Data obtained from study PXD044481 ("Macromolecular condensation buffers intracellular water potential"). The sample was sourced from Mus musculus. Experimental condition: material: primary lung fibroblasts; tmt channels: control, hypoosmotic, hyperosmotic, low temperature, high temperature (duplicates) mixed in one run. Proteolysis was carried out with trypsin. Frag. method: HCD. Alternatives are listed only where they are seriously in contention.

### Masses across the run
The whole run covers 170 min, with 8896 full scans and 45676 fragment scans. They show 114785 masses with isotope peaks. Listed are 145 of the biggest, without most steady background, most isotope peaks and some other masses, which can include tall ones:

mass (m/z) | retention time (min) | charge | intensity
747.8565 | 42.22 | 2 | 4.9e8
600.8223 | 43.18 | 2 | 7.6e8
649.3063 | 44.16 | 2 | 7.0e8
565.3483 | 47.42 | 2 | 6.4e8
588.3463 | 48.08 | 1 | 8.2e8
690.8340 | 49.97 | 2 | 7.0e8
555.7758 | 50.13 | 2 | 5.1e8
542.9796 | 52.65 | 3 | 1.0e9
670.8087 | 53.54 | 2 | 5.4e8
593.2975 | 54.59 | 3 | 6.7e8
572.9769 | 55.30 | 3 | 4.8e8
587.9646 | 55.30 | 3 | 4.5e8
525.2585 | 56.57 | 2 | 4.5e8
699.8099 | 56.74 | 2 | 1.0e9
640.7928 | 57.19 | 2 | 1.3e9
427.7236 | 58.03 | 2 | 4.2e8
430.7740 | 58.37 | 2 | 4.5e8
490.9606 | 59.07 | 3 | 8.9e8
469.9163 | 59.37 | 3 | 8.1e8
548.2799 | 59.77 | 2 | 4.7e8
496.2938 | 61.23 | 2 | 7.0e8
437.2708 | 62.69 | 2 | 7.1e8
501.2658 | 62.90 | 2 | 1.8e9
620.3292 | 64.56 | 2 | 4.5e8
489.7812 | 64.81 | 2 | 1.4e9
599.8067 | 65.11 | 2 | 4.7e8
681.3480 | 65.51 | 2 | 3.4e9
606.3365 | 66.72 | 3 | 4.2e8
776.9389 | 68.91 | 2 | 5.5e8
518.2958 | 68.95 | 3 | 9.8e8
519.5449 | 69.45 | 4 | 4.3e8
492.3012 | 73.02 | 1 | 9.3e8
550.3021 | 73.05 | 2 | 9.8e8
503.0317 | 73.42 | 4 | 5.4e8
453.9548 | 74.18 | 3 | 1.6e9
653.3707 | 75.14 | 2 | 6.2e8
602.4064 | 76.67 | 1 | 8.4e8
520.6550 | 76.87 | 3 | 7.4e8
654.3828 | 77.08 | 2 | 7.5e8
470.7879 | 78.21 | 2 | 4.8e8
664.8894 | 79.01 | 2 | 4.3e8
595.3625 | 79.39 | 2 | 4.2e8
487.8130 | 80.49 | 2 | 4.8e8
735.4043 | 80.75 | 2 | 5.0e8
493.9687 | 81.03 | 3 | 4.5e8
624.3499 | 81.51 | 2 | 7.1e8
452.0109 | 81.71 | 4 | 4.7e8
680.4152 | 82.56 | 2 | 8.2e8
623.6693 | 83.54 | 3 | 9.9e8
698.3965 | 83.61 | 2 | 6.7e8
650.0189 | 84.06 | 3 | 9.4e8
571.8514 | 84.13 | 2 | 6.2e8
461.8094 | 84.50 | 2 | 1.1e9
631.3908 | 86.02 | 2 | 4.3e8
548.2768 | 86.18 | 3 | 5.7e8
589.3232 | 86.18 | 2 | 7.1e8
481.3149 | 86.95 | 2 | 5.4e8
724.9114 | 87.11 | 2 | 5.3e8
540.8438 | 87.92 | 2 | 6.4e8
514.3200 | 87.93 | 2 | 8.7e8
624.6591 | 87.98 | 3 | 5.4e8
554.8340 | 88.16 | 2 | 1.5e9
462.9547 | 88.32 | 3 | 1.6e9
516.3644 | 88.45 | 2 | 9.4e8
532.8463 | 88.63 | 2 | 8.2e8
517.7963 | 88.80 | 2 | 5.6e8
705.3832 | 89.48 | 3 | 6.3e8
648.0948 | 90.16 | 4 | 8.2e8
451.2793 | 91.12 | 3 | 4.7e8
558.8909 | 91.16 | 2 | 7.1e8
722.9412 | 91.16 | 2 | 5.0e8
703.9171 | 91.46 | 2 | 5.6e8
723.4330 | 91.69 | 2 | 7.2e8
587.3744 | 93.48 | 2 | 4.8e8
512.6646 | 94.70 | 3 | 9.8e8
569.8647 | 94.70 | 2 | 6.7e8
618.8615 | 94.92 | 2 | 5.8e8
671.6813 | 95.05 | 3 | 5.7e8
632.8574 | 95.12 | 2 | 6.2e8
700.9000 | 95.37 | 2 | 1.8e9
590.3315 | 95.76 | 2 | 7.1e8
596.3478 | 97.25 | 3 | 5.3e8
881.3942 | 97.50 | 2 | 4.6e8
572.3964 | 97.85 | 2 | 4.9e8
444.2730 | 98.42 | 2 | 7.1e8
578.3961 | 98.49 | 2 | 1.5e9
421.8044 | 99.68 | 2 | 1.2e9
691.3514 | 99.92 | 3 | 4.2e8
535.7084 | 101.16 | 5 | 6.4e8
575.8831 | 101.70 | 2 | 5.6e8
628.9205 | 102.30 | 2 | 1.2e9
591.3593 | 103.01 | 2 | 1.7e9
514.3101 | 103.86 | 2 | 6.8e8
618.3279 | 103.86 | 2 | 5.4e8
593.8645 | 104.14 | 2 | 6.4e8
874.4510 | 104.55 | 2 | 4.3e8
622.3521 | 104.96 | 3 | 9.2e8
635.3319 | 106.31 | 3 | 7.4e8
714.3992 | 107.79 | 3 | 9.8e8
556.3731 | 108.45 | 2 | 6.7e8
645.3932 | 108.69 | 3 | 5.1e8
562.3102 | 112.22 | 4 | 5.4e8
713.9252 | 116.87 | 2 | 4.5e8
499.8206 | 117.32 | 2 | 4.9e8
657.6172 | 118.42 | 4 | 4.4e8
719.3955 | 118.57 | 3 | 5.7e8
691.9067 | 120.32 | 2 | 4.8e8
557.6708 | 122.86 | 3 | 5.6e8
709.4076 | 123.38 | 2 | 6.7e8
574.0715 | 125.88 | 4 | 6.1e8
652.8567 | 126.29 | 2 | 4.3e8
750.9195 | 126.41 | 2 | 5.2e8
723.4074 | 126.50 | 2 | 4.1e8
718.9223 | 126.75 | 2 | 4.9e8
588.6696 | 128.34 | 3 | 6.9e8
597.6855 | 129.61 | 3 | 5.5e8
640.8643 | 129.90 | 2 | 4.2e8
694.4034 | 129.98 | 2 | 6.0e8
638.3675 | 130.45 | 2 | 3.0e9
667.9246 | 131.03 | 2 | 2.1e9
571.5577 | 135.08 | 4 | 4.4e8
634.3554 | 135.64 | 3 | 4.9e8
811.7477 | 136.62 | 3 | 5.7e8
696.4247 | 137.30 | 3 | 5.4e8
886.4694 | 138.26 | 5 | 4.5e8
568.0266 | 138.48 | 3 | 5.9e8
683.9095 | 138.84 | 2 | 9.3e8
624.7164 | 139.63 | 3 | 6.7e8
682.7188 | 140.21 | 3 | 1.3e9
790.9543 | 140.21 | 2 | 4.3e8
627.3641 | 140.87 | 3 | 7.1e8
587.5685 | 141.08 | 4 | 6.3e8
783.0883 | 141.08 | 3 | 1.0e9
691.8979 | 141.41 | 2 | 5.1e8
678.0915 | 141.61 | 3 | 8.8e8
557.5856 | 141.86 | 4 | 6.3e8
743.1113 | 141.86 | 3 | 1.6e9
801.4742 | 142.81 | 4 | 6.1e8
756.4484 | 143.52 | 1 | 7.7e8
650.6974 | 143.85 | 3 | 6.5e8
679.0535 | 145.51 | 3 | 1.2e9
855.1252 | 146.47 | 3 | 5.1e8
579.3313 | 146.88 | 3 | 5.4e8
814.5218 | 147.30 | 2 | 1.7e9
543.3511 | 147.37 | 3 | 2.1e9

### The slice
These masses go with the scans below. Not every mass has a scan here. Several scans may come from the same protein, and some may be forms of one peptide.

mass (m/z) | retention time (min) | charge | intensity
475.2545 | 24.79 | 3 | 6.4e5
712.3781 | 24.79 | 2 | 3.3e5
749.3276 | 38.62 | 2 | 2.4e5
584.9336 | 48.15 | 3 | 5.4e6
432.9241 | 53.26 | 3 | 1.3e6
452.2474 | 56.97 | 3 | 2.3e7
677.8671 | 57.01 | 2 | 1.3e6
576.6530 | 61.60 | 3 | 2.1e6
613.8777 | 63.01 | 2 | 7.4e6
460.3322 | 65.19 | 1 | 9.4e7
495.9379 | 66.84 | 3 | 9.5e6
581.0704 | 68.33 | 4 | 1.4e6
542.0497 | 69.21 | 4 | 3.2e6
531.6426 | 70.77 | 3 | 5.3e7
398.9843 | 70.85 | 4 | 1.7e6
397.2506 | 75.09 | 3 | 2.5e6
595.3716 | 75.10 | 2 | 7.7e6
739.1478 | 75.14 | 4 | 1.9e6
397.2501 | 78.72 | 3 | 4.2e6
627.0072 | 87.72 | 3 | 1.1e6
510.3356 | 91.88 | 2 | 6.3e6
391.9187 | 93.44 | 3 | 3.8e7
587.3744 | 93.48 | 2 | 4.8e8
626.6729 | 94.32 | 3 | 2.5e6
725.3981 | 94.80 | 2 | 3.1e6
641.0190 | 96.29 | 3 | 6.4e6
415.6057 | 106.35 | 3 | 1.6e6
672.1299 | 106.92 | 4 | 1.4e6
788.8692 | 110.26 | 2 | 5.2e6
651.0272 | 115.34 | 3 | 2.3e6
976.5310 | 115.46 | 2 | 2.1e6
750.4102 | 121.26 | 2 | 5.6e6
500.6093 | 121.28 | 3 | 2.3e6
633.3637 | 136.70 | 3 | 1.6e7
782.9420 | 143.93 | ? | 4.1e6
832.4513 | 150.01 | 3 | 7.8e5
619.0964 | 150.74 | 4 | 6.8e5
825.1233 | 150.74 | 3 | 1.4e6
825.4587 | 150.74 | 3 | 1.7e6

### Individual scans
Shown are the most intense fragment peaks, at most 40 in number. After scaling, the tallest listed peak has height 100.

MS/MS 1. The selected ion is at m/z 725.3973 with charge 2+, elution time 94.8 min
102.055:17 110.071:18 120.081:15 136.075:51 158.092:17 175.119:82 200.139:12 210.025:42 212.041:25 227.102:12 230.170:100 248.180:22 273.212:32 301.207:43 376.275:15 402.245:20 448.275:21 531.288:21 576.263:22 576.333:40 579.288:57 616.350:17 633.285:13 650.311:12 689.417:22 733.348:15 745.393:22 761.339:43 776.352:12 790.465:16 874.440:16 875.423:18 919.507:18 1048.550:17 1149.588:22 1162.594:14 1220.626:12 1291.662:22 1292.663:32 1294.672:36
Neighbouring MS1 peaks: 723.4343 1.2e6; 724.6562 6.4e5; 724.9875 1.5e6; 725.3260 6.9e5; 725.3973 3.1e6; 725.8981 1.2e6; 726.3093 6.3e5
Potential peptides:
* (tmt)-AFQLTEENIR [firm, 99%]
Protein: Poly(A) RNA polymerase, mitochondrial (Mtpap, Q9D0D3)
Peak assignments:
175.119  y1+
402.245  y3+
531.288  y4+
1149.588  y9+
301.207  b1+
448.275  b2+
576.333  b3+
689.417  b4+
790.465  b5+
919.507  b6+
1048.550  b7+
1162.594  b8+
158.092  y1-NH3+
273.212  a1+
102.055  imm(E)
120.081  imm(F)
230.170  cleaved tag

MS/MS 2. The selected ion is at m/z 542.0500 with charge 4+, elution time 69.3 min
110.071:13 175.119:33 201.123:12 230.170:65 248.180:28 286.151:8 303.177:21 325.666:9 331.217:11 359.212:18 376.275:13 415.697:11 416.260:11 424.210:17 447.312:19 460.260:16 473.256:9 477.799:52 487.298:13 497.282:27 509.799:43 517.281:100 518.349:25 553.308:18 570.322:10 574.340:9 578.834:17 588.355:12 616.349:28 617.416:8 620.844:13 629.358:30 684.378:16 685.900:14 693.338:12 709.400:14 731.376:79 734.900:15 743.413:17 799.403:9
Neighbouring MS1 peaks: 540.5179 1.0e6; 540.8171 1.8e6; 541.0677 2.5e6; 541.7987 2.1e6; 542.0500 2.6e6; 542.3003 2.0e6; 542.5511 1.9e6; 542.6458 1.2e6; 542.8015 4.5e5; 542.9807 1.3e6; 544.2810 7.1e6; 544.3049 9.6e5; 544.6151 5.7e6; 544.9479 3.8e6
Potential peptides:
* (tmt)-ETGVDLTK(tmt)DNM(ox)ALQR [good, 90%]
Protein: Stress-70 protein, mitochondrial (Hspa9, P38647)
Peak assignments:
175.119  y1+
303.177  y2+
416.260  y3+
487.298  y4+
359.212  b1+
460.260  b2+
517.281  b3+
616.349  b4+
731.376  b5+
709.400  b9++
286.151  y2-NH3+
684.378  y6-CH4SO+
799.403  y7-CH4SO+
331.217  a1+
588.355  a4+
574.340  int. TK(tmt)D
230.170  cleaved tag

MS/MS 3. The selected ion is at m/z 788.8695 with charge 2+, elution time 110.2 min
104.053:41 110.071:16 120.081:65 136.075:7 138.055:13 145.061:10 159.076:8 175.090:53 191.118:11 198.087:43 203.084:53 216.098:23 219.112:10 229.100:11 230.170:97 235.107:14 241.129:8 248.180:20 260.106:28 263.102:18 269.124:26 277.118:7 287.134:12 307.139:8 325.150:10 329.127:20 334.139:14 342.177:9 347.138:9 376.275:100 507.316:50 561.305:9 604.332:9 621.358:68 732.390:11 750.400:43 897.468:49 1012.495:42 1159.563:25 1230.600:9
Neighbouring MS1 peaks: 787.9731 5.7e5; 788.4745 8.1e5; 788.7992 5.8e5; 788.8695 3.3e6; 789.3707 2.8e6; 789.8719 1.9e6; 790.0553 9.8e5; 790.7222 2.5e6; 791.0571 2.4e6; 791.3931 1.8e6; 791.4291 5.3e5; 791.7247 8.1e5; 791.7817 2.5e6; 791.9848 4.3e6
Potential peptides:
* MAGSAFDFENMK(tmt) [firm, 99%]
Protein: Rab GDP dissociation inhibitor alpha (Gdi1, P50396)
Peak assignments:
376.275  y1+
507.316  y2+
621.358  y3+
750.400  y4+
897.468  y5+
1012.495  y6+
1159.563  y7+
1230.600  y8+
203.084  b2+
260.106  b3+
347.138  b4+
604.332  y3-NH3+
732.390  y4-H2O+
329.127  b4-H2O+
175.090  a2+
145.061  int. GS
159.076  int. SA
191.118  int. AF-CO
198.087  int. AGS-H2O
216.098  int. AGS
219.112  int. AF
235.107  int. FD-CO
263.102  int. FD
277.118  int. FE
287.134  int. AGSA
334.139  int. AFD
104.053  imm(M)
120.081  imm(F)
230.170  cleaved tag

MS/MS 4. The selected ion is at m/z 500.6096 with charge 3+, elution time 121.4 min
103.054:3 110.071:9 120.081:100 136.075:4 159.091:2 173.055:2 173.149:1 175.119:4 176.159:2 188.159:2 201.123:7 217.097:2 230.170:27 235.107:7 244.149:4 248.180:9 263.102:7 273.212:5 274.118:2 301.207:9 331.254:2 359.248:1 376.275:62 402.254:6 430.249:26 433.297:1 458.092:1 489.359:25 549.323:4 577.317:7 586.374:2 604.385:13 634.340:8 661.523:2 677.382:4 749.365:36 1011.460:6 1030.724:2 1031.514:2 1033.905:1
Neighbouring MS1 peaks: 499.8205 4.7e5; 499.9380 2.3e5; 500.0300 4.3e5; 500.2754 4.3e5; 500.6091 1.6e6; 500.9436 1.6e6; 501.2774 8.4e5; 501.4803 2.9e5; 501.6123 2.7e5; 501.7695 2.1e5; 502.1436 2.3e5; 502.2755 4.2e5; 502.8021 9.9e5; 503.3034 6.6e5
Potential peptides:
* (tmt)-AEFGDFDIK(tmt) [firm, 99%]
Protein: PHD finger protein 6 (Phf6, Q9D4J7)
Peak assignments:
376.275  y1+
489.359  y2+
604.385  y3+
301.207  b1+
430.249  b2+
577.317  b3+
634.340  b4+
749.365  b5+
1011.460  b7+
359.248  y1-NH3+
586.374  y3-H2O+
273.212  a1+
402.254  a2+
549.323  a3+
173.055  int. GD
235.107  int. DF-CO
263.102  int. DF
120.081  imm(F)
230.170  cleaved tag

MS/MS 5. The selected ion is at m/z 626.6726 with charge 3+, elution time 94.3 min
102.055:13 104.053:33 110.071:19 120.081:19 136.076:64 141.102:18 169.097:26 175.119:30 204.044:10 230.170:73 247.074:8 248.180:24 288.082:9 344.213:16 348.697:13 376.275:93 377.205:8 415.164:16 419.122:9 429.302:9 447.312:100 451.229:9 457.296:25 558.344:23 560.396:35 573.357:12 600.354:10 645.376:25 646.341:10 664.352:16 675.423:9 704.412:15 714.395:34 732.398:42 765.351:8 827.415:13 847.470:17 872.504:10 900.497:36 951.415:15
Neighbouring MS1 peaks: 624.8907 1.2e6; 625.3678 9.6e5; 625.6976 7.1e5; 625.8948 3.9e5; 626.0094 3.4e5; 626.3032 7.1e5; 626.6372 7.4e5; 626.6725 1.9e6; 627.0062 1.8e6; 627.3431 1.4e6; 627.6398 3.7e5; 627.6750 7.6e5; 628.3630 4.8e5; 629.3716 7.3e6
Potential peptides:
* (tmt)-NLTSSPAMN(deam)GDLAK(tmt) [good, 95%]
Protein: 182 kDa tankyrase-1-binding protein (Tnks1bp1, P58871)
Peak assignments:
376.275  y1+
447.312  y2+
560.396  y3+
675.423  y4+
847.470  y6+
344.213  b1+
457.296  b2+
558.344  b3+
645.376  b4+
900.497  b7+
714.395  b5-H2O+
429.302  a2+
872.504  a7+
141.102  int. PA-CO
169.097  int. PA
247.074  int. MN(deam)
288.082  int. N(deam)GD
415.164  int. PAMN(deam)
419.122  int. MN(deam)GD
104.053  imm(M)
230.170  cleaved tag

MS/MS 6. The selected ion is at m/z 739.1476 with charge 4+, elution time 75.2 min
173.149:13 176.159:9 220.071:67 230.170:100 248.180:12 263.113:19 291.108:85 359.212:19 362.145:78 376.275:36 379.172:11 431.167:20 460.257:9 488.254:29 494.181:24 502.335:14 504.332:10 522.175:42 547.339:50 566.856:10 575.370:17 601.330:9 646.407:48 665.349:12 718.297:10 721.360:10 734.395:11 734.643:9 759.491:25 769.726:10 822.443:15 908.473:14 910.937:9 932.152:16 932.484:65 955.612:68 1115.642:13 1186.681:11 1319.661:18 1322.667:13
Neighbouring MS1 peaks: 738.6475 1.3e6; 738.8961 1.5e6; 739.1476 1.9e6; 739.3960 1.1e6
Potential peptides:
* (tmt)-EEPK(tmt)EEEMTEEEK(tmt)AAQK(tmt) picked at isotope +2 [firm, 99%]
Protein: Transcription elongation regulator 1 (Tcerg1, Q8CGF7)
Peak assignments:
376.275  y1+
504.332  y2+
575.370  y3+
646.407  y4+
502.335  y5++
566.856  y6++
359.212  b1+
488.254  b2+
665.349  b7++
460.257  a2+
734.395  prec-NH3++++
230.170  cleaved tag
734.643  prec-NH3++++ isotope

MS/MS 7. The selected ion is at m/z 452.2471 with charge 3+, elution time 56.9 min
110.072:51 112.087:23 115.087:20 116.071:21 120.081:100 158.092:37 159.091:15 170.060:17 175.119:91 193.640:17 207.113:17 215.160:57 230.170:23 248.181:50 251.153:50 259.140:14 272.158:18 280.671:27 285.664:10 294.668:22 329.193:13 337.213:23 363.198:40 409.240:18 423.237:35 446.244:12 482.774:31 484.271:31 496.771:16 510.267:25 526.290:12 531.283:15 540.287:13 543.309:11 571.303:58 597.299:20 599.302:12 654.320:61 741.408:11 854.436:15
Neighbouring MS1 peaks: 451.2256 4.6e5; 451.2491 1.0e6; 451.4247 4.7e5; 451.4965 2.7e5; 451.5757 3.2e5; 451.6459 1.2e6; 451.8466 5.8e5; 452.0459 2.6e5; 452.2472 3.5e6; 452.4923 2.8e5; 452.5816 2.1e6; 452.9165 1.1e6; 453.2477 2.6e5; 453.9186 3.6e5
Potential peptides:
* (tmt)-RDSLGSFSTR [firm, 99%]
Protein: 182 kDa tankyrase-1-binding protein (Tnks1bp1, P58871)
Peak assignments:
175.119  y1+
363.198  y3+
510.267  y4+
597.299  y5+
654.320  y6+
854.436  y8+
193.640  b1++
251.153  b2++
294.668  b3++
423.237  b6++
496.771  b7++
540.287  b8++
158.092  y1-NH3+
259.140  y2-NH3+
484.271  b2-NH3+
571.303  b3-NH3+
285.664  b3-H2O++
741.408  b5-NH3+
531.283  b8-H2O++
446.244  prec-H2O+++
112.087  imm(R-NH3)
120.081  imm(F)
230.170  cleaved tag

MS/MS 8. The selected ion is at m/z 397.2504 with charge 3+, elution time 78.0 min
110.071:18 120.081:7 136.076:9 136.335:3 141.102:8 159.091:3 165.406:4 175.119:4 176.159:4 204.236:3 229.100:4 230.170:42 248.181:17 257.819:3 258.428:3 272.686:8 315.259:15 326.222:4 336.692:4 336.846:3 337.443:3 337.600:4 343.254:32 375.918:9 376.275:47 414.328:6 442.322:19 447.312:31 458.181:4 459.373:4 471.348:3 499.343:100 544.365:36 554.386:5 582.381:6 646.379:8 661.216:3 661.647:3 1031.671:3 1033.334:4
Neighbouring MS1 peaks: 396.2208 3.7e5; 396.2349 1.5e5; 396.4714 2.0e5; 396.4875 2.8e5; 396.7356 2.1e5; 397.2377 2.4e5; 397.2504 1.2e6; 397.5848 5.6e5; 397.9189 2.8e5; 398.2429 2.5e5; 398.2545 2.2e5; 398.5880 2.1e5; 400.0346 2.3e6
Potential peptides:
* (tmt)-LVGM(ox)PAK(tmt) [firm, 99%]
Protein: Stress-70 protein, mitochondrial (Hspa9, P38647)
Peak assignments:
376.275  y1+
447.312  y2+
544.365  y3+
272.686  y3++
343.254  b1+
442.322  b2+
499.343  b3+
646.379  b4+
582.381  b4-CH4SO+
315.259  a1+
414.328  a2+
471.348  a3+
375.918  prec-CH4SO+++
230.170  cleaved tag

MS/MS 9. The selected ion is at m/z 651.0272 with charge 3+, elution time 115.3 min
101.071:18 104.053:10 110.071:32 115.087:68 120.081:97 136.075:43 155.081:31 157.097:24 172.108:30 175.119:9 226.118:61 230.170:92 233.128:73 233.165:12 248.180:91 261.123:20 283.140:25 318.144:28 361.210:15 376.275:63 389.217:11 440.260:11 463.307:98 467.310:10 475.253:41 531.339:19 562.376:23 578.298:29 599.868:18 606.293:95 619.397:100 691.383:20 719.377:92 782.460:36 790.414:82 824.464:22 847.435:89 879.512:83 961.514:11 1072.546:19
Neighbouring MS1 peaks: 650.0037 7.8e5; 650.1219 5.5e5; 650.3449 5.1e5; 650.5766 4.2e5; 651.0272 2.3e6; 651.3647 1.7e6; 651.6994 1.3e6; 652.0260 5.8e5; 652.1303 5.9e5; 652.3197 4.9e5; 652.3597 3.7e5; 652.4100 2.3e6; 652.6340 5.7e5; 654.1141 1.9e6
Potential peptides:
* (tmt)-MNMLAGPQPYGVSK(tmt) [good, 90%]
Protein: 182 kDa tankyrase-1-binding protein (Tnks1bp1, P58871)
Peak assignments:
376.275  y1+
463.307  y2+
562.376  y3+
619.397  y4+
782.460  y5+
879.512  y6+
440.260  y6++
361.210  b1+
475.253  b2+
606.293  b3+
719.377  b4+
790.414  b5+
847.435  b6+
1072.546  b8+
578.298  a3+
691.383  a4+
155.081  int. GP
157.097  int. GV
226.118  int. PQ
233.128  int. PY-CO
261.123  int. PY
283.140  int. GPQ
318.144  int. PYG
101.071  imm(Q)
104.053  imm(M)
136.075  imm(Y)
230.170  cleaved tag

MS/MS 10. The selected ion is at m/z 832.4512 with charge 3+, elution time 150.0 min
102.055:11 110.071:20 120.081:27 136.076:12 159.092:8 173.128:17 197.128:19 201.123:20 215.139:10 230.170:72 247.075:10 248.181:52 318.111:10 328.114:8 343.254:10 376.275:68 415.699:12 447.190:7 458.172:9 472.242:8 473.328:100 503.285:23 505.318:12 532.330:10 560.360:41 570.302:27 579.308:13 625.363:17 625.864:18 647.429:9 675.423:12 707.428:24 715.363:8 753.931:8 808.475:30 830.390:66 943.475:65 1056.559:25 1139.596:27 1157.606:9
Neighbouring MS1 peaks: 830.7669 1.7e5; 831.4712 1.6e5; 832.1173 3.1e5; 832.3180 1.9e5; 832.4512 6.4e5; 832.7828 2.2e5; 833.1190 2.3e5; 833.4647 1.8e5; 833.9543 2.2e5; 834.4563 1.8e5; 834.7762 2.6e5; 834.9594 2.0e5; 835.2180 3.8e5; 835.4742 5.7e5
Potential peptides:
* (tmt)-LC(cam)PDDLITVMDAITFSPK(tmt) picked at isotope +1 [firm, 99%]
Protein: Neuroblastoma amplified sequence (Nbas, E9Q411)
Peak assignments:
376.275  y1+
473.328  y2+
560.360  y3+
707.428  y4+
808.475  y5+
343.254  b1+
503.285  b2+
715.363  b4+
830.390  b5+
943.475  b6+
1056.559  b7+
1157.606  b8+
1139.596  b8-H2O+
173.128  int. TV-CO
197.128  int. IT-H2O
201.123  int. TV
215.139  int. IT
247.075  int. MD
318.111  int. MDA
328.114  int. PDD
447.190  int. TVMD
120.081  imm(F)
230.170  cleaved tag

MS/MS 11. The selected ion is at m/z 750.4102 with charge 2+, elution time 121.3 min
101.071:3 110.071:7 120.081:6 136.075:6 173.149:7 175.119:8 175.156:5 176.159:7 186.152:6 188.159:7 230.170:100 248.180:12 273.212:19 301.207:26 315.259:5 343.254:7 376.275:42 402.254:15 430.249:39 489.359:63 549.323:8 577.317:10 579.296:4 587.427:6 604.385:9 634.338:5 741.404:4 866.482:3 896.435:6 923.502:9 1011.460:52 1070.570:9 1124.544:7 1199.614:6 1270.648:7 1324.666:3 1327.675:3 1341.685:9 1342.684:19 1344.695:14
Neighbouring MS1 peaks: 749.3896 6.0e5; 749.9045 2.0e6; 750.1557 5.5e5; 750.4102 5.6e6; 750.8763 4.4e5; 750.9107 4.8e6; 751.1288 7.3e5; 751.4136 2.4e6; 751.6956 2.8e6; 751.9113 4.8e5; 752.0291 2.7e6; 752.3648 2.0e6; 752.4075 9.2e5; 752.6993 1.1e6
The same neutral mass as scan 4, in a different charge state and at about the same time. The peaks in common include that scan's b1+, b2+, b3+, b4+, b7+, y1+, y2+ and y3+.
Potential peptides:
* (tmt)-AEFGDFDIK(tmt) [firm, 99%]
Protein: PHD finger protein 6 (Phf6, Q9D4J7)
Peak assignments:
376.275  y1+
489.359  y2+
604.385  y3+
866.482  y5+
923.502  y6+
1070.570  y7+
1199.614  y8+
301.207  b1+
430.249  b2+
577.317  b3+
634.338  b4+
896.435  b6+
1011.460  b7+
1124.544  b8+
273.212  a1+
402.254  a2+
549.323  a3+
741.404  prec-H2O++
120.081  imm(F)
230.170  cleaved tag

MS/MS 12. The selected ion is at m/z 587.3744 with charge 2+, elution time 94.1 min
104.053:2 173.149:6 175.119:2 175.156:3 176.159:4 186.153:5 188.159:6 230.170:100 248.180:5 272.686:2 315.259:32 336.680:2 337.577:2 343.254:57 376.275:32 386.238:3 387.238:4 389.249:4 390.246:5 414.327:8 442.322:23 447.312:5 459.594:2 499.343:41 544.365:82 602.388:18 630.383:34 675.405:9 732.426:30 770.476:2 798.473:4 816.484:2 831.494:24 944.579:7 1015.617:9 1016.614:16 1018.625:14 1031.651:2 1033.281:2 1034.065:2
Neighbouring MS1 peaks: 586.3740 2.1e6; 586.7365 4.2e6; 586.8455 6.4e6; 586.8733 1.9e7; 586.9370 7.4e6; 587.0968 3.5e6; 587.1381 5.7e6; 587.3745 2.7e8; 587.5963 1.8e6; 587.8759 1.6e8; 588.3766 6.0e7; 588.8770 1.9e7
Against scan 8, the neutral mass is about 16.00 Da lighter. Shared peaks include scan 8's b1+, b2+, b3+, y1+, y2+ and y3+. Moved by the same mass: scan 8's b4+ to 630.383.
Potential peptides:
* (tmt)-LVGMPAK(tmt) [firm, 99%]
Protein: Stress-70 protein, mitochondrial (Hspa9, P38647)
Peak assignments:
376.275  y1+
447.312  y2+
544.365  y3+
675.405  y4+
732.426  y5+
831.494  y6+
343.254  b1+
442.322  b2+
499.343  b3+
630.383  b4+
798.473  b6+
315.259  a1+
414.327  a2+
602.388  a4+
770.476  a6+
104.053  imm(M)
230.170  cleaved tag

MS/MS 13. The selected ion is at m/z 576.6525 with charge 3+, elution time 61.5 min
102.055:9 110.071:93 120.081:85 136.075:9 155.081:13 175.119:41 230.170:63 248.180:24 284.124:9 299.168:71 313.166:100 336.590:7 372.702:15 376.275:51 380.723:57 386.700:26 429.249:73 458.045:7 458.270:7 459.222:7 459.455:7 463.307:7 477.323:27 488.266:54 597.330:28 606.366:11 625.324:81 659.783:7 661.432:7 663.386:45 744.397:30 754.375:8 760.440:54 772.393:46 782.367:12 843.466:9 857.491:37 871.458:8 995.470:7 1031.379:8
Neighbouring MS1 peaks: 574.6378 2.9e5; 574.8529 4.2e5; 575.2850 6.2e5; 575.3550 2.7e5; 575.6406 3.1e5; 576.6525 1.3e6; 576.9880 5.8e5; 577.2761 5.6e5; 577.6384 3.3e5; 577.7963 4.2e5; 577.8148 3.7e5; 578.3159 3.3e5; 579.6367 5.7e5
Potential peptides:
* (tmt)-SGGGHFVPPGETK(tmt) [firm, 99%]
Protein: 182 kDa tankyrase-1-binding protein (Tnks1bp1, P58871)
Peak assignments:
376.275  y1+
477.323  y2+
606.366  y3+
663.386  y4+
760.440  y5+
380.723  y5++
857.491  y6+
429.249  y6++
488.266  b4+
625.324  b5+
313.166  b5++
772.393  b6+
386.700  b6++
871.458  b7+
754.375  b6-H2O+
597.330  a5+
744.397  a6+
843.466  a7+
155.081  int. PG
284.124  int. PGE
102.055  imm(E)
110.071  imm(H)
120.081  imm(F)
230.170  cleaved tag

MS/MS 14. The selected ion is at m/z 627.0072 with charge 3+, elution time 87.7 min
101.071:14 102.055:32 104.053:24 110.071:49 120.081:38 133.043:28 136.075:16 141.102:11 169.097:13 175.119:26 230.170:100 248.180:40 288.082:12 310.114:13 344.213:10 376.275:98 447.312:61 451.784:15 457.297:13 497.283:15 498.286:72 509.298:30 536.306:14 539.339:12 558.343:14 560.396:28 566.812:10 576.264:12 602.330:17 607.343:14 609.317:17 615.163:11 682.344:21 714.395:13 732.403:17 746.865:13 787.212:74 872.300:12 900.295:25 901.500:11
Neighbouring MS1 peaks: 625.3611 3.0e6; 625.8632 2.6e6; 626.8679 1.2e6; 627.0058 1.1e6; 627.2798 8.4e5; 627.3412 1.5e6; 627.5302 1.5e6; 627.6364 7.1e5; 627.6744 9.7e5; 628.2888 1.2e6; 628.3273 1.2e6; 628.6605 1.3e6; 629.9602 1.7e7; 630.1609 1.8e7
Potential peptides:
* (tmt)-NLTSSPAMN(deam)GDLAK(tmt) picked at isotope +1 [good, 90%]
Protein: 182 kDa tankyrase-1-binding protein (Tnks1bp1, P58871)
Peak assignments:
376.275  y1+
447.312  y2+
560.396  y3+
344.213  b1+
457.297  b2+
558.343  b3+
732.403  b5+
714.395  b5-H2O+
288.082  int. N(deam)GD
104.053  imm(M)
230.170  cleaved tag

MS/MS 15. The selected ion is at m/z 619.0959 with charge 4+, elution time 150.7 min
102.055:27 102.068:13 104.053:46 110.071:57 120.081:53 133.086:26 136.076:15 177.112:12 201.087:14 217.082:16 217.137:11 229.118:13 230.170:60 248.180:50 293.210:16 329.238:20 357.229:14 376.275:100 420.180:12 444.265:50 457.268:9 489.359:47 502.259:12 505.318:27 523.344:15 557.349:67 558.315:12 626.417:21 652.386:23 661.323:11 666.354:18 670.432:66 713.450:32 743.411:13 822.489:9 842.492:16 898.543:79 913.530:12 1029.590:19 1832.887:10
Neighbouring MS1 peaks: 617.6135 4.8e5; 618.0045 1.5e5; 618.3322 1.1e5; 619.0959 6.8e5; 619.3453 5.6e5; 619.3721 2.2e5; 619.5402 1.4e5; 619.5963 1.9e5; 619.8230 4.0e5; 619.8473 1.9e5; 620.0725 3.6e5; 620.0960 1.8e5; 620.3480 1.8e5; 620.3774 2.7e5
Potential peptides:
* (tmt)-VDILLDMLSETTAESHLK(tmt) [firm, 99%]
Protein: Protein chibby homolog 1 (Cby1, Q9D1C2)
Peak assignments:
376.275  y1+
489.359  y2+
626.417  y3+
713.450  y4+
357.229  y4++
842.492  y5+
913.530  y6+
457.268  y6++
558.315  y8++
666.354  y10++
329.238  b1+
444.265  b2+
557.349  b3+
670.432  b4+
898.543  b6+
1029.590  b7+
201.087  int. AE
217.082  int. SE
229.118  int. DI
102.055  imm(E)
104.053  imm(M)
110.071  imm(H)
230.170  cleaved tag

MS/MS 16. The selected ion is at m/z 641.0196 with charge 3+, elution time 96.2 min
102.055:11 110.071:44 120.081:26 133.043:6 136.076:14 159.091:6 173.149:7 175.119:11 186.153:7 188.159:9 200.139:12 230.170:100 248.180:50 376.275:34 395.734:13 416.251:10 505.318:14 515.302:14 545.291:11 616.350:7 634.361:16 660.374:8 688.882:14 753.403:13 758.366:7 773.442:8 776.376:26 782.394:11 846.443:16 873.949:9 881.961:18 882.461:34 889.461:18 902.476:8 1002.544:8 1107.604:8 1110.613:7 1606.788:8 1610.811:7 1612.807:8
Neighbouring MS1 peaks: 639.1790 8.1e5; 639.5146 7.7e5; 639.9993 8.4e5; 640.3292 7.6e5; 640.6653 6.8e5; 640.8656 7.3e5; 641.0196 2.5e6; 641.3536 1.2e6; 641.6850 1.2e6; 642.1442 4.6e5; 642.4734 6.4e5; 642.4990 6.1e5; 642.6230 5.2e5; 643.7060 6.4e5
Potential peptides:
* (tmt)-WESGSLLEREEK(tmt) [firm, 99%]
Protein: Transcription elongation regulator 1 (Tcerg1, Q8CGF7)
Peak assignments:
376.275  y1+
505.318  y2+
634.361  y3+
395.734  y4++
688.882  y10++
753.403  y11++
416.251  b1+
545.291  b2+
776.376  b5+
889.461  b6+
1002.544  b7+
616.350  y3-H2O+
773.442  y4-NH3+
902.476  y5-NH3+
758.366  b5-H2O+
102.055  imm(E)
159.091  imm(W)
230.170  cleaved tag

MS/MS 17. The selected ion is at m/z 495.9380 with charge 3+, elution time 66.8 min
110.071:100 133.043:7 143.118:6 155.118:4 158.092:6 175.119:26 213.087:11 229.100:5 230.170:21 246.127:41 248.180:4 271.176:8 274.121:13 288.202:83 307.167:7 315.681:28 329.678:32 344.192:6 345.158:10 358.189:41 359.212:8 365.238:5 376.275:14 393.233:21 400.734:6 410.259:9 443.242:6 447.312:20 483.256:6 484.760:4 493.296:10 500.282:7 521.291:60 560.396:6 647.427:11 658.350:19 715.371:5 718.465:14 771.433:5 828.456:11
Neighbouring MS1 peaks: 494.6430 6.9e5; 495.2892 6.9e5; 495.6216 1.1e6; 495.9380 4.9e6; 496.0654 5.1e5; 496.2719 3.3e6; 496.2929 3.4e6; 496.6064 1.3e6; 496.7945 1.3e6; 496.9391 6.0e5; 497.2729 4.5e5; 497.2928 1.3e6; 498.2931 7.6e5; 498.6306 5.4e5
Potential peptides:
* (tmt)-YQHGLGTPDLR [firm, 99%]
Protein: UV radiation resistance-associated protein (Uvrag, Q8K245)
Peak assignments:
175.119  y1+
288.202  y2+
500.282  y4+
771.433  y7+
483.256  y9++
393.233  b1+
521.291  b2+
658.350  b3+
329.678  b3++
715.371  b4+
358.189  b4++
828.456  b5+
443.242  b6++
158.092  y1-NH3+
271.176  y2-NH3+
484.760  b7-H2O++
365.238  a1+
493.296  a2+
213.087  int. PD
110.071  imm(H)
230.170  cleaved tag

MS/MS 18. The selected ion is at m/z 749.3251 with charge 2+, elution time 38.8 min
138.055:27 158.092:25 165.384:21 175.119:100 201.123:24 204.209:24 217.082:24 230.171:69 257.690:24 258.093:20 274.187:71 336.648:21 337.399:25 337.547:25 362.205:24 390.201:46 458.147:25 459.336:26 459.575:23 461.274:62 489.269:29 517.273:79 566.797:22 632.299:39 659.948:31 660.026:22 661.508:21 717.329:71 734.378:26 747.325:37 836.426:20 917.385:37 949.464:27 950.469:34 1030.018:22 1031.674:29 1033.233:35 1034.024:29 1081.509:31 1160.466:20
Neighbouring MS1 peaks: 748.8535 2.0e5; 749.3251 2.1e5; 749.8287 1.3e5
Potential peptides:
* (tmt)-C(cam)VM(ox)DDDNEVR [firm, 99%]
Protein: Coatomer subunit gamma-1 (Copg1, Q9QZE5)
Peak assignments:
175.119  y1+
274.187  y2+
517.273  y4+
632.299  y5+
747.325  y6+
390.201  b1+
489.269  b2+
158.092  y1-NH3+
917.385  b6-CH4SO+
1160.466  b8-CH4SO+
362.205  a1+
461.274  a2+
717.329  prec-CH4SO++
230.171  cleaved tag

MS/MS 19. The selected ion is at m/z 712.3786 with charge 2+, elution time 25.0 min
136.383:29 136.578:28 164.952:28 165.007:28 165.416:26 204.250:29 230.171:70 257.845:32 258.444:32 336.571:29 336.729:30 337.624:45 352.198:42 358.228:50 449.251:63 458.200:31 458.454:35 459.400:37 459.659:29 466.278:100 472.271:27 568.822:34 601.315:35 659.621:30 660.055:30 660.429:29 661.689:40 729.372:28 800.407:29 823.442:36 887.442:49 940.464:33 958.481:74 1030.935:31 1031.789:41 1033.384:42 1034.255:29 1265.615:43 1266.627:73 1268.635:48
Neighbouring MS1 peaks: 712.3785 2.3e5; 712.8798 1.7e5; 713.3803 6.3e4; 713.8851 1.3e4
Potential peptides:
* (tmt)-QNEQASAPPPR [firm, 99%]
Protein: 182 kDa tankyrase-1-binding protein (Tnks1bp1, P58871)
Peak assignments:
466.278  y4+
823.442  y8+
358.228  b1+
472.271  b2+
601.315  b3+
729.372  b4+
800.407  b5+
887.442  b6+
958.481  b7+
352.198  y3-NH3+
449.251  y4-NH3+
940.464  b7-H2O+
230.171  cleaved tag

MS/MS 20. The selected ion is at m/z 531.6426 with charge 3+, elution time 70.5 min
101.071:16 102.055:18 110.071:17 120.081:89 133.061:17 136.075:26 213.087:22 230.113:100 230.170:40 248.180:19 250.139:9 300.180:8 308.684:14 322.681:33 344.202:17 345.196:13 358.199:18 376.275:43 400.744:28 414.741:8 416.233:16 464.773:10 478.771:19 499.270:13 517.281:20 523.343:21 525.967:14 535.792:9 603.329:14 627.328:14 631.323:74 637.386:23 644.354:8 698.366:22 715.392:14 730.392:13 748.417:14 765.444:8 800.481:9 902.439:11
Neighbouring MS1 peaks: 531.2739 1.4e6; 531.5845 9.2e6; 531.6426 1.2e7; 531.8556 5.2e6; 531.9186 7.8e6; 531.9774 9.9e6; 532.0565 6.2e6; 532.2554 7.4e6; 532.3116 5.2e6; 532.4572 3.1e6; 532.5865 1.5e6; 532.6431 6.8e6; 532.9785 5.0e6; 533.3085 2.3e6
Potential peptides:
* (tmt)-REEAIQNFK(tmt) [firm, 99%]
Protein: Transcription elongation regulator 1 (Tcerg1, Q8CGF7)
Peak assignments:
376.275  y1+
523.343  y2+
637.386  y3+
765.444  y4+
644.354  b3+
322.681  b3++
715.392  b4+
358.199  b4++
414.741  b5++
478.771  b6++
535.792  b7++
748.417  y4-NH3+
627.328  b3-NH3+
698.366  b4-NH3+
525.967  prec-NH3+++
101.071  imm(Q)
102.055  imm(E)
120.081  imm(F)
230.170  cleaved tag

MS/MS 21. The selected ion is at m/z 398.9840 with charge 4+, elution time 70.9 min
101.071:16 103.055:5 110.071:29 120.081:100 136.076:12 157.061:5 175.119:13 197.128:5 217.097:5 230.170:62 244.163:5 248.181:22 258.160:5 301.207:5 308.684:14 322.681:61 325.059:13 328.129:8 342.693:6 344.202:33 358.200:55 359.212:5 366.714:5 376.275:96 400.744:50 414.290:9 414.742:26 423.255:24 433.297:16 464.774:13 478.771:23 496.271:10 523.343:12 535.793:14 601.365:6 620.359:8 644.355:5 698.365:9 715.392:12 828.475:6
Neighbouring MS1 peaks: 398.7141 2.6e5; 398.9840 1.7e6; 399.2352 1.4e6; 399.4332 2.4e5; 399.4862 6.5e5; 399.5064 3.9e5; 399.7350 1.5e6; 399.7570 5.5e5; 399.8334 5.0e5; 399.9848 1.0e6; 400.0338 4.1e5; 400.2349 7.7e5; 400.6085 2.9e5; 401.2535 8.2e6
The same neutral mass as scan 20, in a different charge state and at about the same time. Recurring here: that scan's b3++, b4+, b4++, b5++, b6++, b7++, y1+ and y2+.
Potential peptides:
* (tmt)-REEAIQNFK(tmt) [firm, 99%]
Protein: Transcription elongation regulator 1 (Tcerg1, Q8CGF7)
Peak assignments:
376.275  y1+
523.343  y2+
258.160  b2++
644.355  b3+
322.681  b3++
715.392  b4+
358.200  b4++
828.475  b5+
414.742  b5++
478.771  b6++
535.793  b7++
620.359  y3-NH3+
698.365  b4-NH3+
101.071  imm(Q)
120.081  imm(F)
230.170  cleaved tag

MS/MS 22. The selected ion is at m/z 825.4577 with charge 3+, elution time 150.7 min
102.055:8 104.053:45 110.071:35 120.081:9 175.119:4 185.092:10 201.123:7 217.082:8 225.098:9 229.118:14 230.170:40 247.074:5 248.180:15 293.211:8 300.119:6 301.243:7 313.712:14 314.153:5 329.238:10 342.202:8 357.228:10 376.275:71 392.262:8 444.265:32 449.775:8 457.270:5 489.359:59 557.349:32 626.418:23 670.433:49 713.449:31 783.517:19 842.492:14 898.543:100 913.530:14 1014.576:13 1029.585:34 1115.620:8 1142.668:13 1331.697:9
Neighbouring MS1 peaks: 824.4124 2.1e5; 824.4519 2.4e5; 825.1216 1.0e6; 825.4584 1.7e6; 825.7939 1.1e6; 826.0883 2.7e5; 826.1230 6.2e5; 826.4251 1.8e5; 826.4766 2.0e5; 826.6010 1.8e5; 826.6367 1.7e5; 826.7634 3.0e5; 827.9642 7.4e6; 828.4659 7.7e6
Potential peptides:
* (tmt)-VDILLDMLSETTAESHLK(tmt) picked at isotope +1 [firm, 99%]
Protein: Protein chibby homolog 1 (Cby1, Q9D1C2)
Peak assignments:
376.275  y1+
489.359  y2+
626.418  y3+
313.712  y3++
713.449  y4+
357.228  y4++
842.492  y5+
913.530  y6+
457.270  y6++
1014.576  y7+
1115.620  y8+
1331.697  y10+
329.238  b1+
444.265  b2+
557.349  b3+
670.433  b4+
783.517  b5+
898.543  b6+
1029.585  b7+
1142.668  b8+
301.243  a1+
201.123  int. LS
217.082  int. SE
225.098  int. SH
229.118  int. DI
247.074  int. DM
342.202  int. DIL
102.055  imm(E)
104.053  imm(M)
110.071  imm(H)
230.170  cleaved tag

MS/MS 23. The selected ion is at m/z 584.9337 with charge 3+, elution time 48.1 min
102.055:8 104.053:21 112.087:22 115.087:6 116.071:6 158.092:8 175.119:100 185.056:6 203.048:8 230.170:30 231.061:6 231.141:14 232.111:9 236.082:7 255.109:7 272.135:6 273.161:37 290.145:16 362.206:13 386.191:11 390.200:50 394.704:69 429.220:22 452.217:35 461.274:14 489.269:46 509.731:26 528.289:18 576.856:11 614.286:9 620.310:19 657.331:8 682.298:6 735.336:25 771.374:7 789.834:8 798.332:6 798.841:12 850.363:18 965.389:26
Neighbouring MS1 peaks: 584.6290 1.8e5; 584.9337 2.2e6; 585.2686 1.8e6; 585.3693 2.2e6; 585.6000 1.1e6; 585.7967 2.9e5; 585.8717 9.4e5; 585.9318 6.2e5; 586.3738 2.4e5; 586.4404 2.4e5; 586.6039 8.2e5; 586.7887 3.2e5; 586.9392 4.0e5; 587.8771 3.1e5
Compared with scan 18, the neutral mass is about 255.14 Da heavier. The peaks in common include scan 18's b1+, b2+ and y1+.
Potential peptides:
* (tmt)-C(cam)VMDDDNEVRDR [firm, 99%]
Protein: Coatomer subunit gamma-1 (Copg1, Q9QZE5)
Peak assignments:
175.119  y1+
290.145  y2+
273.161  y4++
394.704  y6++
452.217  y7++
509.731  y8++
682.298  y11++
390.200  b1+
489.269  b2+
620.310  b3+
735.336  b4+
850.363  b5+
965.389  b6+
789.834  b11++
158.092  y1-NH3+
272.135  y2-H2O+
429.220  y3-NH3+
528.289  y4-NH3+
657.331  y5-NH3+
771.374  y6-NH3+
386.191  y6-NH3++
362.206  a1+
461.274  a2+
231.061  int. DD
102.055  imm(E)
104.053  imm(M)
112.087  imm(R-NH3)
230.170  cleaved tag

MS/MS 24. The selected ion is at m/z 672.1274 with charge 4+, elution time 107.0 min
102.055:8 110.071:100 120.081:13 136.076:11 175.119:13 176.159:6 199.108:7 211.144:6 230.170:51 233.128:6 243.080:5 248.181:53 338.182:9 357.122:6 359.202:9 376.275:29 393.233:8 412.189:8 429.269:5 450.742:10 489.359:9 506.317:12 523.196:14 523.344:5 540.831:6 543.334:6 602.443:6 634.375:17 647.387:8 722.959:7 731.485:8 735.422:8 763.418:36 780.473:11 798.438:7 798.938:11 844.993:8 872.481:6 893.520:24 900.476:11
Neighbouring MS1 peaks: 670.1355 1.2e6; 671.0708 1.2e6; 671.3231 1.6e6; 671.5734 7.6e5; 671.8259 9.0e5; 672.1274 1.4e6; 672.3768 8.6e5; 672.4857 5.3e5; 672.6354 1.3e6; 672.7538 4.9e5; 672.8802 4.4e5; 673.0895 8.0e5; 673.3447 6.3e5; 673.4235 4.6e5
Potential peptides:
* (tmt)-YLQEHPEDQEK(tmt)VELLK(tmt) [good, 90%]
Protein: Dedicator of cytokinesis protein 5 (Dock5, B2RY04)
Peak assignments:
376.275  y1+
489.359  y2+
602.443  y3+
731.485  y4+
722.959  y8++
780.473  y9++
844.993  y10++
893.520  y11++
393.233  b1+
506.317  b2+
634.375  b3+
763.418  b4+
900.476  b5+
450.742  b5++
735.422  a4+
872.481  a5+
102.055  imm(E)
110.071  imm(H)
136.076  imm(Y)
230.170  cleaved tag

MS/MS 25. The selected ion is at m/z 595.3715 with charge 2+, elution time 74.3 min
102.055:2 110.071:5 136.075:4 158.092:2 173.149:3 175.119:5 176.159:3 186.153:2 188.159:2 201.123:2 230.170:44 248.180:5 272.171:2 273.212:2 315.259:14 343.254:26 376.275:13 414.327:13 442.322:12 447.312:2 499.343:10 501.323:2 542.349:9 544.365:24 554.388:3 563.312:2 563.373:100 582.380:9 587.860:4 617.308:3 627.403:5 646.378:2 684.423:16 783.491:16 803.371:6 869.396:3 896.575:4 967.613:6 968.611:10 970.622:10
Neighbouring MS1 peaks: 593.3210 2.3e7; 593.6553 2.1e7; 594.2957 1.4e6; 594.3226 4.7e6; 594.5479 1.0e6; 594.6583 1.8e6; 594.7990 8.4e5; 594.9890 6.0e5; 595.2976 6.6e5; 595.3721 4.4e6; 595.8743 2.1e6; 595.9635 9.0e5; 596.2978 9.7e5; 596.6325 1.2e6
The same neutral mass as scan 8, in a different charge state, but 4 min earlier. Shared peaks include scan 8's b1+, b2+, b3+, b4+, y1+, y2+ and y3+.
Potential peptides:
* (tmt)-LVGM(ox)PAK(tmt) [firm, 99%]
Protein: Stress-70 protein, mitochondrial (Hspa9, P38647)
Peak assignments:
376.275  y1+
447.312  y2+
544.365  y3+
343.254  b1+
442.322  b2+
499.343  b3+
646.378  b4+
627.403  y4-CH4SO+
684.423  y5-CH4SO+
783.491  y6-CH4SO+
582.380  b4-CH4SO+
315.259  a1+
414.327  a2+
563.373  prec-CH4SO++
230.170  cleaved tag

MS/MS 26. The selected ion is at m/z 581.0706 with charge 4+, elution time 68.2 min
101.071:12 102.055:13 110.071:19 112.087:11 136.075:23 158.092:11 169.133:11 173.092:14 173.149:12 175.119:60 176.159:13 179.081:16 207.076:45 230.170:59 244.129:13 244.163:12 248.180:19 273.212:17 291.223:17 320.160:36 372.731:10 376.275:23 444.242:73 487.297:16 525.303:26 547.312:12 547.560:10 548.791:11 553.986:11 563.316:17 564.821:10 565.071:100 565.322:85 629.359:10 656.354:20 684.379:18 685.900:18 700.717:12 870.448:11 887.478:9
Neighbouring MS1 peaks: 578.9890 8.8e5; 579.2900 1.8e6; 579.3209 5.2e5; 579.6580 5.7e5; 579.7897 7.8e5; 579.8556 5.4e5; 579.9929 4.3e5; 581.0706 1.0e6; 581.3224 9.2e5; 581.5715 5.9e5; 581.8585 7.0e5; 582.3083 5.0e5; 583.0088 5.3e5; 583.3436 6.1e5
Against scan 2, the neutral mass is about 156.08 Da heavier. The peaks in common include that scan's y1+ and y4+. Moved by the same mass: that scan's b5+ to 887.478 (b6+ here).
Potential peptides:
* (tmt)-RETGVDLTK(tmt)DNM(ox)ALQR [good, 90%]
Protein: Stress-70 protein, mitochondrial (Hspa9, P38647)
Peak assignments:
175.119  y1+
487.297  y4+
887.478  b6+
444.242  b6++
525.303  b10+++
563.316  b11+++
158.092  y1-NH3+
684.379  y6-CH4SO+
656.354  b4-NH3+
870.448  b6-NH3+
565.071  prec-CH4SO++++
101.071  imm(Q)
102.055  imm(E)
112.087  imm(R-NH3)
230.170  cleaved tag
565.322  prec-CH4SO++++ isotope

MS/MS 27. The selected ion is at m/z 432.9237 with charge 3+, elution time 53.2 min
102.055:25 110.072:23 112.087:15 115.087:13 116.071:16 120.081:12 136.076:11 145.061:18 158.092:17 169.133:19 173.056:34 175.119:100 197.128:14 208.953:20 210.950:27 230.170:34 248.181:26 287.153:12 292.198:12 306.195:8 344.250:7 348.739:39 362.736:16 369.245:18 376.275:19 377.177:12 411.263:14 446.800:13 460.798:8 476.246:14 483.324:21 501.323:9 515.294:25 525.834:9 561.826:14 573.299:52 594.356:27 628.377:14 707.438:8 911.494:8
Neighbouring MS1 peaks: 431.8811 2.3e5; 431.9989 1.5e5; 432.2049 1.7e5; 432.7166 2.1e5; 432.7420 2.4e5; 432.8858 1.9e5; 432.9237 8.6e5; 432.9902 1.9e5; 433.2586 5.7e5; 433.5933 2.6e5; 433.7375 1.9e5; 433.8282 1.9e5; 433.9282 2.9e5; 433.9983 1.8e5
Potential peptides:
* (tmt)-RPQLPVSDR [firm, 99%]
Protein: Zinc finger homeobox protein 3 (Zfhx3, Q61329)
Peak assignments:
175.119  y1+
377.177  y3+
476.246  y4+
573.299  y5+
287.153  y5++
911.494  y8+
483.324  b2+
306.195  b3++
362.736  b4++
411.263  b5++
460.798  b6++
561.826  b8++
158.092  y1-NH3+
594.356  b3-NH3+
707.438  b4-NH3+
169.133  int. PV-CO
197.128  int. PV
112.087  imm(R-NH3)
230.170  cleaved tag

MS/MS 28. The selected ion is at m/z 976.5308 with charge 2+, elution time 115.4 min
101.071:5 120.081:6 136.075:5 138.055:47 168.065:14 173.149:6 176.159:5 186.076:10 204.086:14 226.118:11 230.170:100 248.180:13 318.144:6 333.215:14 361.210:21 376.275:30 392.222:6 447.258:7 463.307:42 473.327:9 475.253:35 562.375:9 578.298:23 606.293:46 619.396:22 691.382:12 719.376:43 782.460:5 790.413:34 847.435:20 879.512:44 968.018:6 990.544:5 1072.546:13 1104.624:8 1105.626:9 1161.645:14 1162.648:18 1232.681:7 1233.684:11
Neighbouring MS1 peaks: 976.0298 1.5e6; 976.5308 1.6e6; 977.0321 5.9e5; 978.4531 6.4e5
Potential peptides:
* (tmt)-MNMLAGPQPYGVSK(tmt) picked at isotope +1 [firm, 99%]
Protein: 182 kDa tankyrase-1-binding protein (Tnks1bp1, P58871)
Peak assignments:
376.275  y1+
463.307  y2+
562.375  y3+
619.396  y4+
782.460  y5+
879.512  y6+
1104.624  y8+
1161.645  y9+
1232.681  y10+
361.210  b1+
475.253  b2+
606.293  b3+
719.376  b4+
790.413  b5+
847.435  b6+
1072.546  b8+
990.544  y7-NH3+
333.215  a1+
447.258  a2+
578.298  a3+
691.382  a4+
226.118  int. PQ
318.144  int. PYG
101.071  imm(Q)
136.075  imm(Y)
230.170  cleaved tag
1105.626  y8+ isotope
1162.648  y9+ isotope
1233.684  y10+ isotope

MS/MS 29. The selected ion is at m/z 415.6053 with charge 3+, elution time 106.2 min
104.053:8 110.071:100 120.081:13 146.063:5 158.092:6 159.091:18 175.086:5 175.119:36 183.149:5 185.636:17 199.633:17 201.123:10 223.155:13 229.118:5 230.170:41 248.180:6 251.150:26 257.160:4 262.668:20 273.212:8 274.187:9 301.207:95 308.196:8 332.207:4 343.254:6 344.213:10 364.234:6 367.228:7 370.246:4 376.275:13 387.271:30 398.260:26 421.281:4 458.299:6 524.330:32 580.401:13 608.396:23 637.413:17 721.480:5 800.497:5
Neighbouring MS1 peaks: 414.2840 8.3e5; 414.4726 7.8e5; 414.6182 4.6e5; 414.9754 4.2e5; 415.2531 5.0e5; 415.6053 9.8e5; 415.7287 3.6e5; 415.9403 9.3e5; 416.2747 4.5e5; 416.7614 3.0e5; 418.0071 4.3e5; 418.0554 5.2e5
Potential peptides:
* (tmt)-APPLLHLVR [firm, 99%]
Protein: Tyrosine-protein phosphatase non-receptor type 5 (Ptpn5, P54830)
Peak assignments:
175.119  y1+
274.187  y2+
387.271  y3+
524.330  y4+
262.668  y4++
637.413  y5+
301.207  b1+
398.260  b2+
608.396  b4+
721.480  b5+
158.092  y1-NH3+
257.160  y2-NH3+
370.246  y3-NH3+
273.212  a1+
580.401  a4+
223.155  int. LH-CO
251.150  int. LH
308.196  int. PPL
364.234  int. LLH
421.281  int. PPLL
110.071  imm(H)
230.170  cleaved tag

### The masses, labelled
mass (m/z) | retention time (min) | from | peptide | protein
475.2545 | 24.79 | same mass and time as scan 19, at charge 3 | (tmt)-QNEQASAPPPR | Tnks1bp1
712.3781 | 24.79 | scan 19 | (tmt)-QNEQASAPPPR | Tnks1bp1
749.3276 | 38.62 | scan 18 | (tmt)-C(cam)VM(ox)DDDNEVR | Copg1
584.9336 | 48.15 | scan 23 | (tmt)-C(cam)VMDDDNEVRDR | Copg1
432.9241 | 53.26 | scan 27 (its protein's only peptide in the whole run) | (tmt)-RPQLPVSDR | Zfhx3 (rests on one peptide)
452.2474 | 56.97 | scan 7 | (tmt)-RDSLGSFSTR | Tnks1bp1
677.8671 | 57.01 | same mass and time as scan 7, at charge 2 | (tmt)-RDSLGSFSTR | Tnks1bp1
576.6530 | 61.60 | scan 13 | (tmt)-SGGGHFVPPGETK(tmt) | Tnks1bp1
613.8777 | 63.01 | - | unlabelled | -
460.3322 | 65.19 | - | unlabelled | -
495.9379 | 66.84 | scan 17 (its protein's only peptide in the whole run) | (tmt)-YQHGLGTPDLR | Uvrag (rests on one peptide)
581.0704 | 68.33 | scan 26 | (tmt)-RETGVDLTK(tmt)DNM(ox)ALQR | Hspa9
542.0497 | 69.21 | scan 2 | (tmt)-ETGVDLTK(tmt)DNM(ox)ALQR | Hspa9
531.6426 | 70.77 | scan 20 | (tmt)-REEAIQNFK(tmt) | Tcerg1
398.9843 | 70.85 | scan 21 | (tmt)-REEAIQNFK(tmt) | Tcerg1
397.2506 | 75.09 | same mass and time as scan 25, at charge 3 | (tmt)-LVGM(ox)PAK(tmt) | Hspa9
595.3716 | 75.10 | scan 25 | (tmt)-LVGM(ox)PAK(tmt) | Hspa9
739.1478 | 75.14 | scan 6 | (tmt)-EEPK(tmt)EEEMTEEEK(tmt)AAQK(tmt) picked at isotope +2 | Tcerg1
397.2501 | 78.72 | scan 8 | (tmt)-LVGM(ox)PAK(tmt) | Hspa9
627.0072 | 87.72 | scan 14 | (tmt)-NLTSSPAMN(deam)GDLAK(tmt) picked at isotope +1 | Tnks1bp1
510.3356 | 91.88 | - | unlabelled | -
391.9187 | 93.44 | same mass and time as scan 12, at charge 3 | (tmt)-LVGMPAK(tmt) | Hspa9
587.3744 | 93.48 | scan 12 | (tmt)-LVGMPAK(tmt) | Hspa9
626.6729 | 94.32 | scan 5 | (tmt)-NLTSSPAMN(deam)GDLAK(tmt) | Tnks1bp1
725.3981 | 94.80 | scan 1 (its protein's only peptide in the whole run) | (tmt)-AFQLTEENIR | Mtpap (rests on one peptide)
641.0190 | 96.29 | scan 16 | (tmt)-WESGSLLEREEK(tmt) | Tcerg1
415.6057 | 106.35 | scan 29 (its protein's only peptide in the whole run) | (tmt)-APPLLHLVR | Ptpn5 (rests on one peptide)
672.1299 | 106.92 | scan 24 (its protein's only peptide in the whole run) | (tmt)-YLQEHPEDQEK(tmt)VELLK(tmt) | Dock5 (rests on one peptide)
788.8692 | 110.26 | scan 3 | MAGSAFDFENMK(tmt) | Gdi1
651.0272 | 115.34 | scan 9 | (tmt)-MNMLAGPQPYGVSK(tmt) | Tnks1bp1
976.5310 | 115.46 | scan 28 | (tmt)-MNMLAGPQPYGVSK(tmt) picked at isotope +1 | Tnks1bp1
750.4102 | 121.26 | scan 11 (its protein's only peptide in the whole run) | (tmt)-AEFGDFDIK(tmt) | Phf6 (rests on one peptide)
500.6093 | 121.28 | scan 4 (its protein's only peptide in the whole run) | (tmt)-AEFGDFDIK(tmt) | Phf6 (rests on one peptide)
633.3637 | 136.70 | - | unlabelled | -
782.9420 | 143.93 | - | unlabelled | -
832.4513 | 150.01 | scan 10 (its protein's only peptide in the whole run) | (tmt)-LC(cam)PDDLITVMDAITFSPK(tmt) picked at isotope +1 | Nbas (rests on one peptide)
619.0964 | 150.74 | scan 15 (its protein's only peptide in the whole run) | (tmt)-VDILLDMLSETTAESHLK(tmt) | Cby1 (rests on one peptide)
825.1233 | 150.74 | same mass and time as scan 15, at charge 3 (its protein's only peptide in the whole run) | (tmt)-VDILLDMLSETTAESHLK(tmt) | Cby1 (rests on one peptide)
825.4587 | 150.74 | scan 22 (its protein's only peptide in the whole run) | (tmt)-VDILLDMLSETTAESHLK(tmt) picked at isotope +1 | Cby1 (rests on one peptide)

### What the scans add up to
- Scans 2, 8, 12, 25 and 26: 3 peptides of Stress-70 protein, mitochondrial (Hspa9, P38647). These scans cover residues 100-106 and 292-307 of its 679 residues.
- Scans 5, 7, 9, 13, 14, 19 and 28: 5 peptides of 182 kDa tankyrase-1-binding protein (Tnks1bp1, P58871). These scans cover residues 81-94, 243-256, 864-873, 1136-1148 and 1523-1533 of its 1720 residues.
- Scans 6, 16, 20 and 21: 3 peptides of Transcription elongation regulator 1 (Tcerg1, Q8CGF7). These scans cover residues 506-522, 898-906 and 933-944 of its 1100 residues.
- Scans 18 and 23: 2 peptides of Coatomer subunit gamma-1 (Copg1, Q9QZE5). These scans cover residues 516-527 of its 874 residues.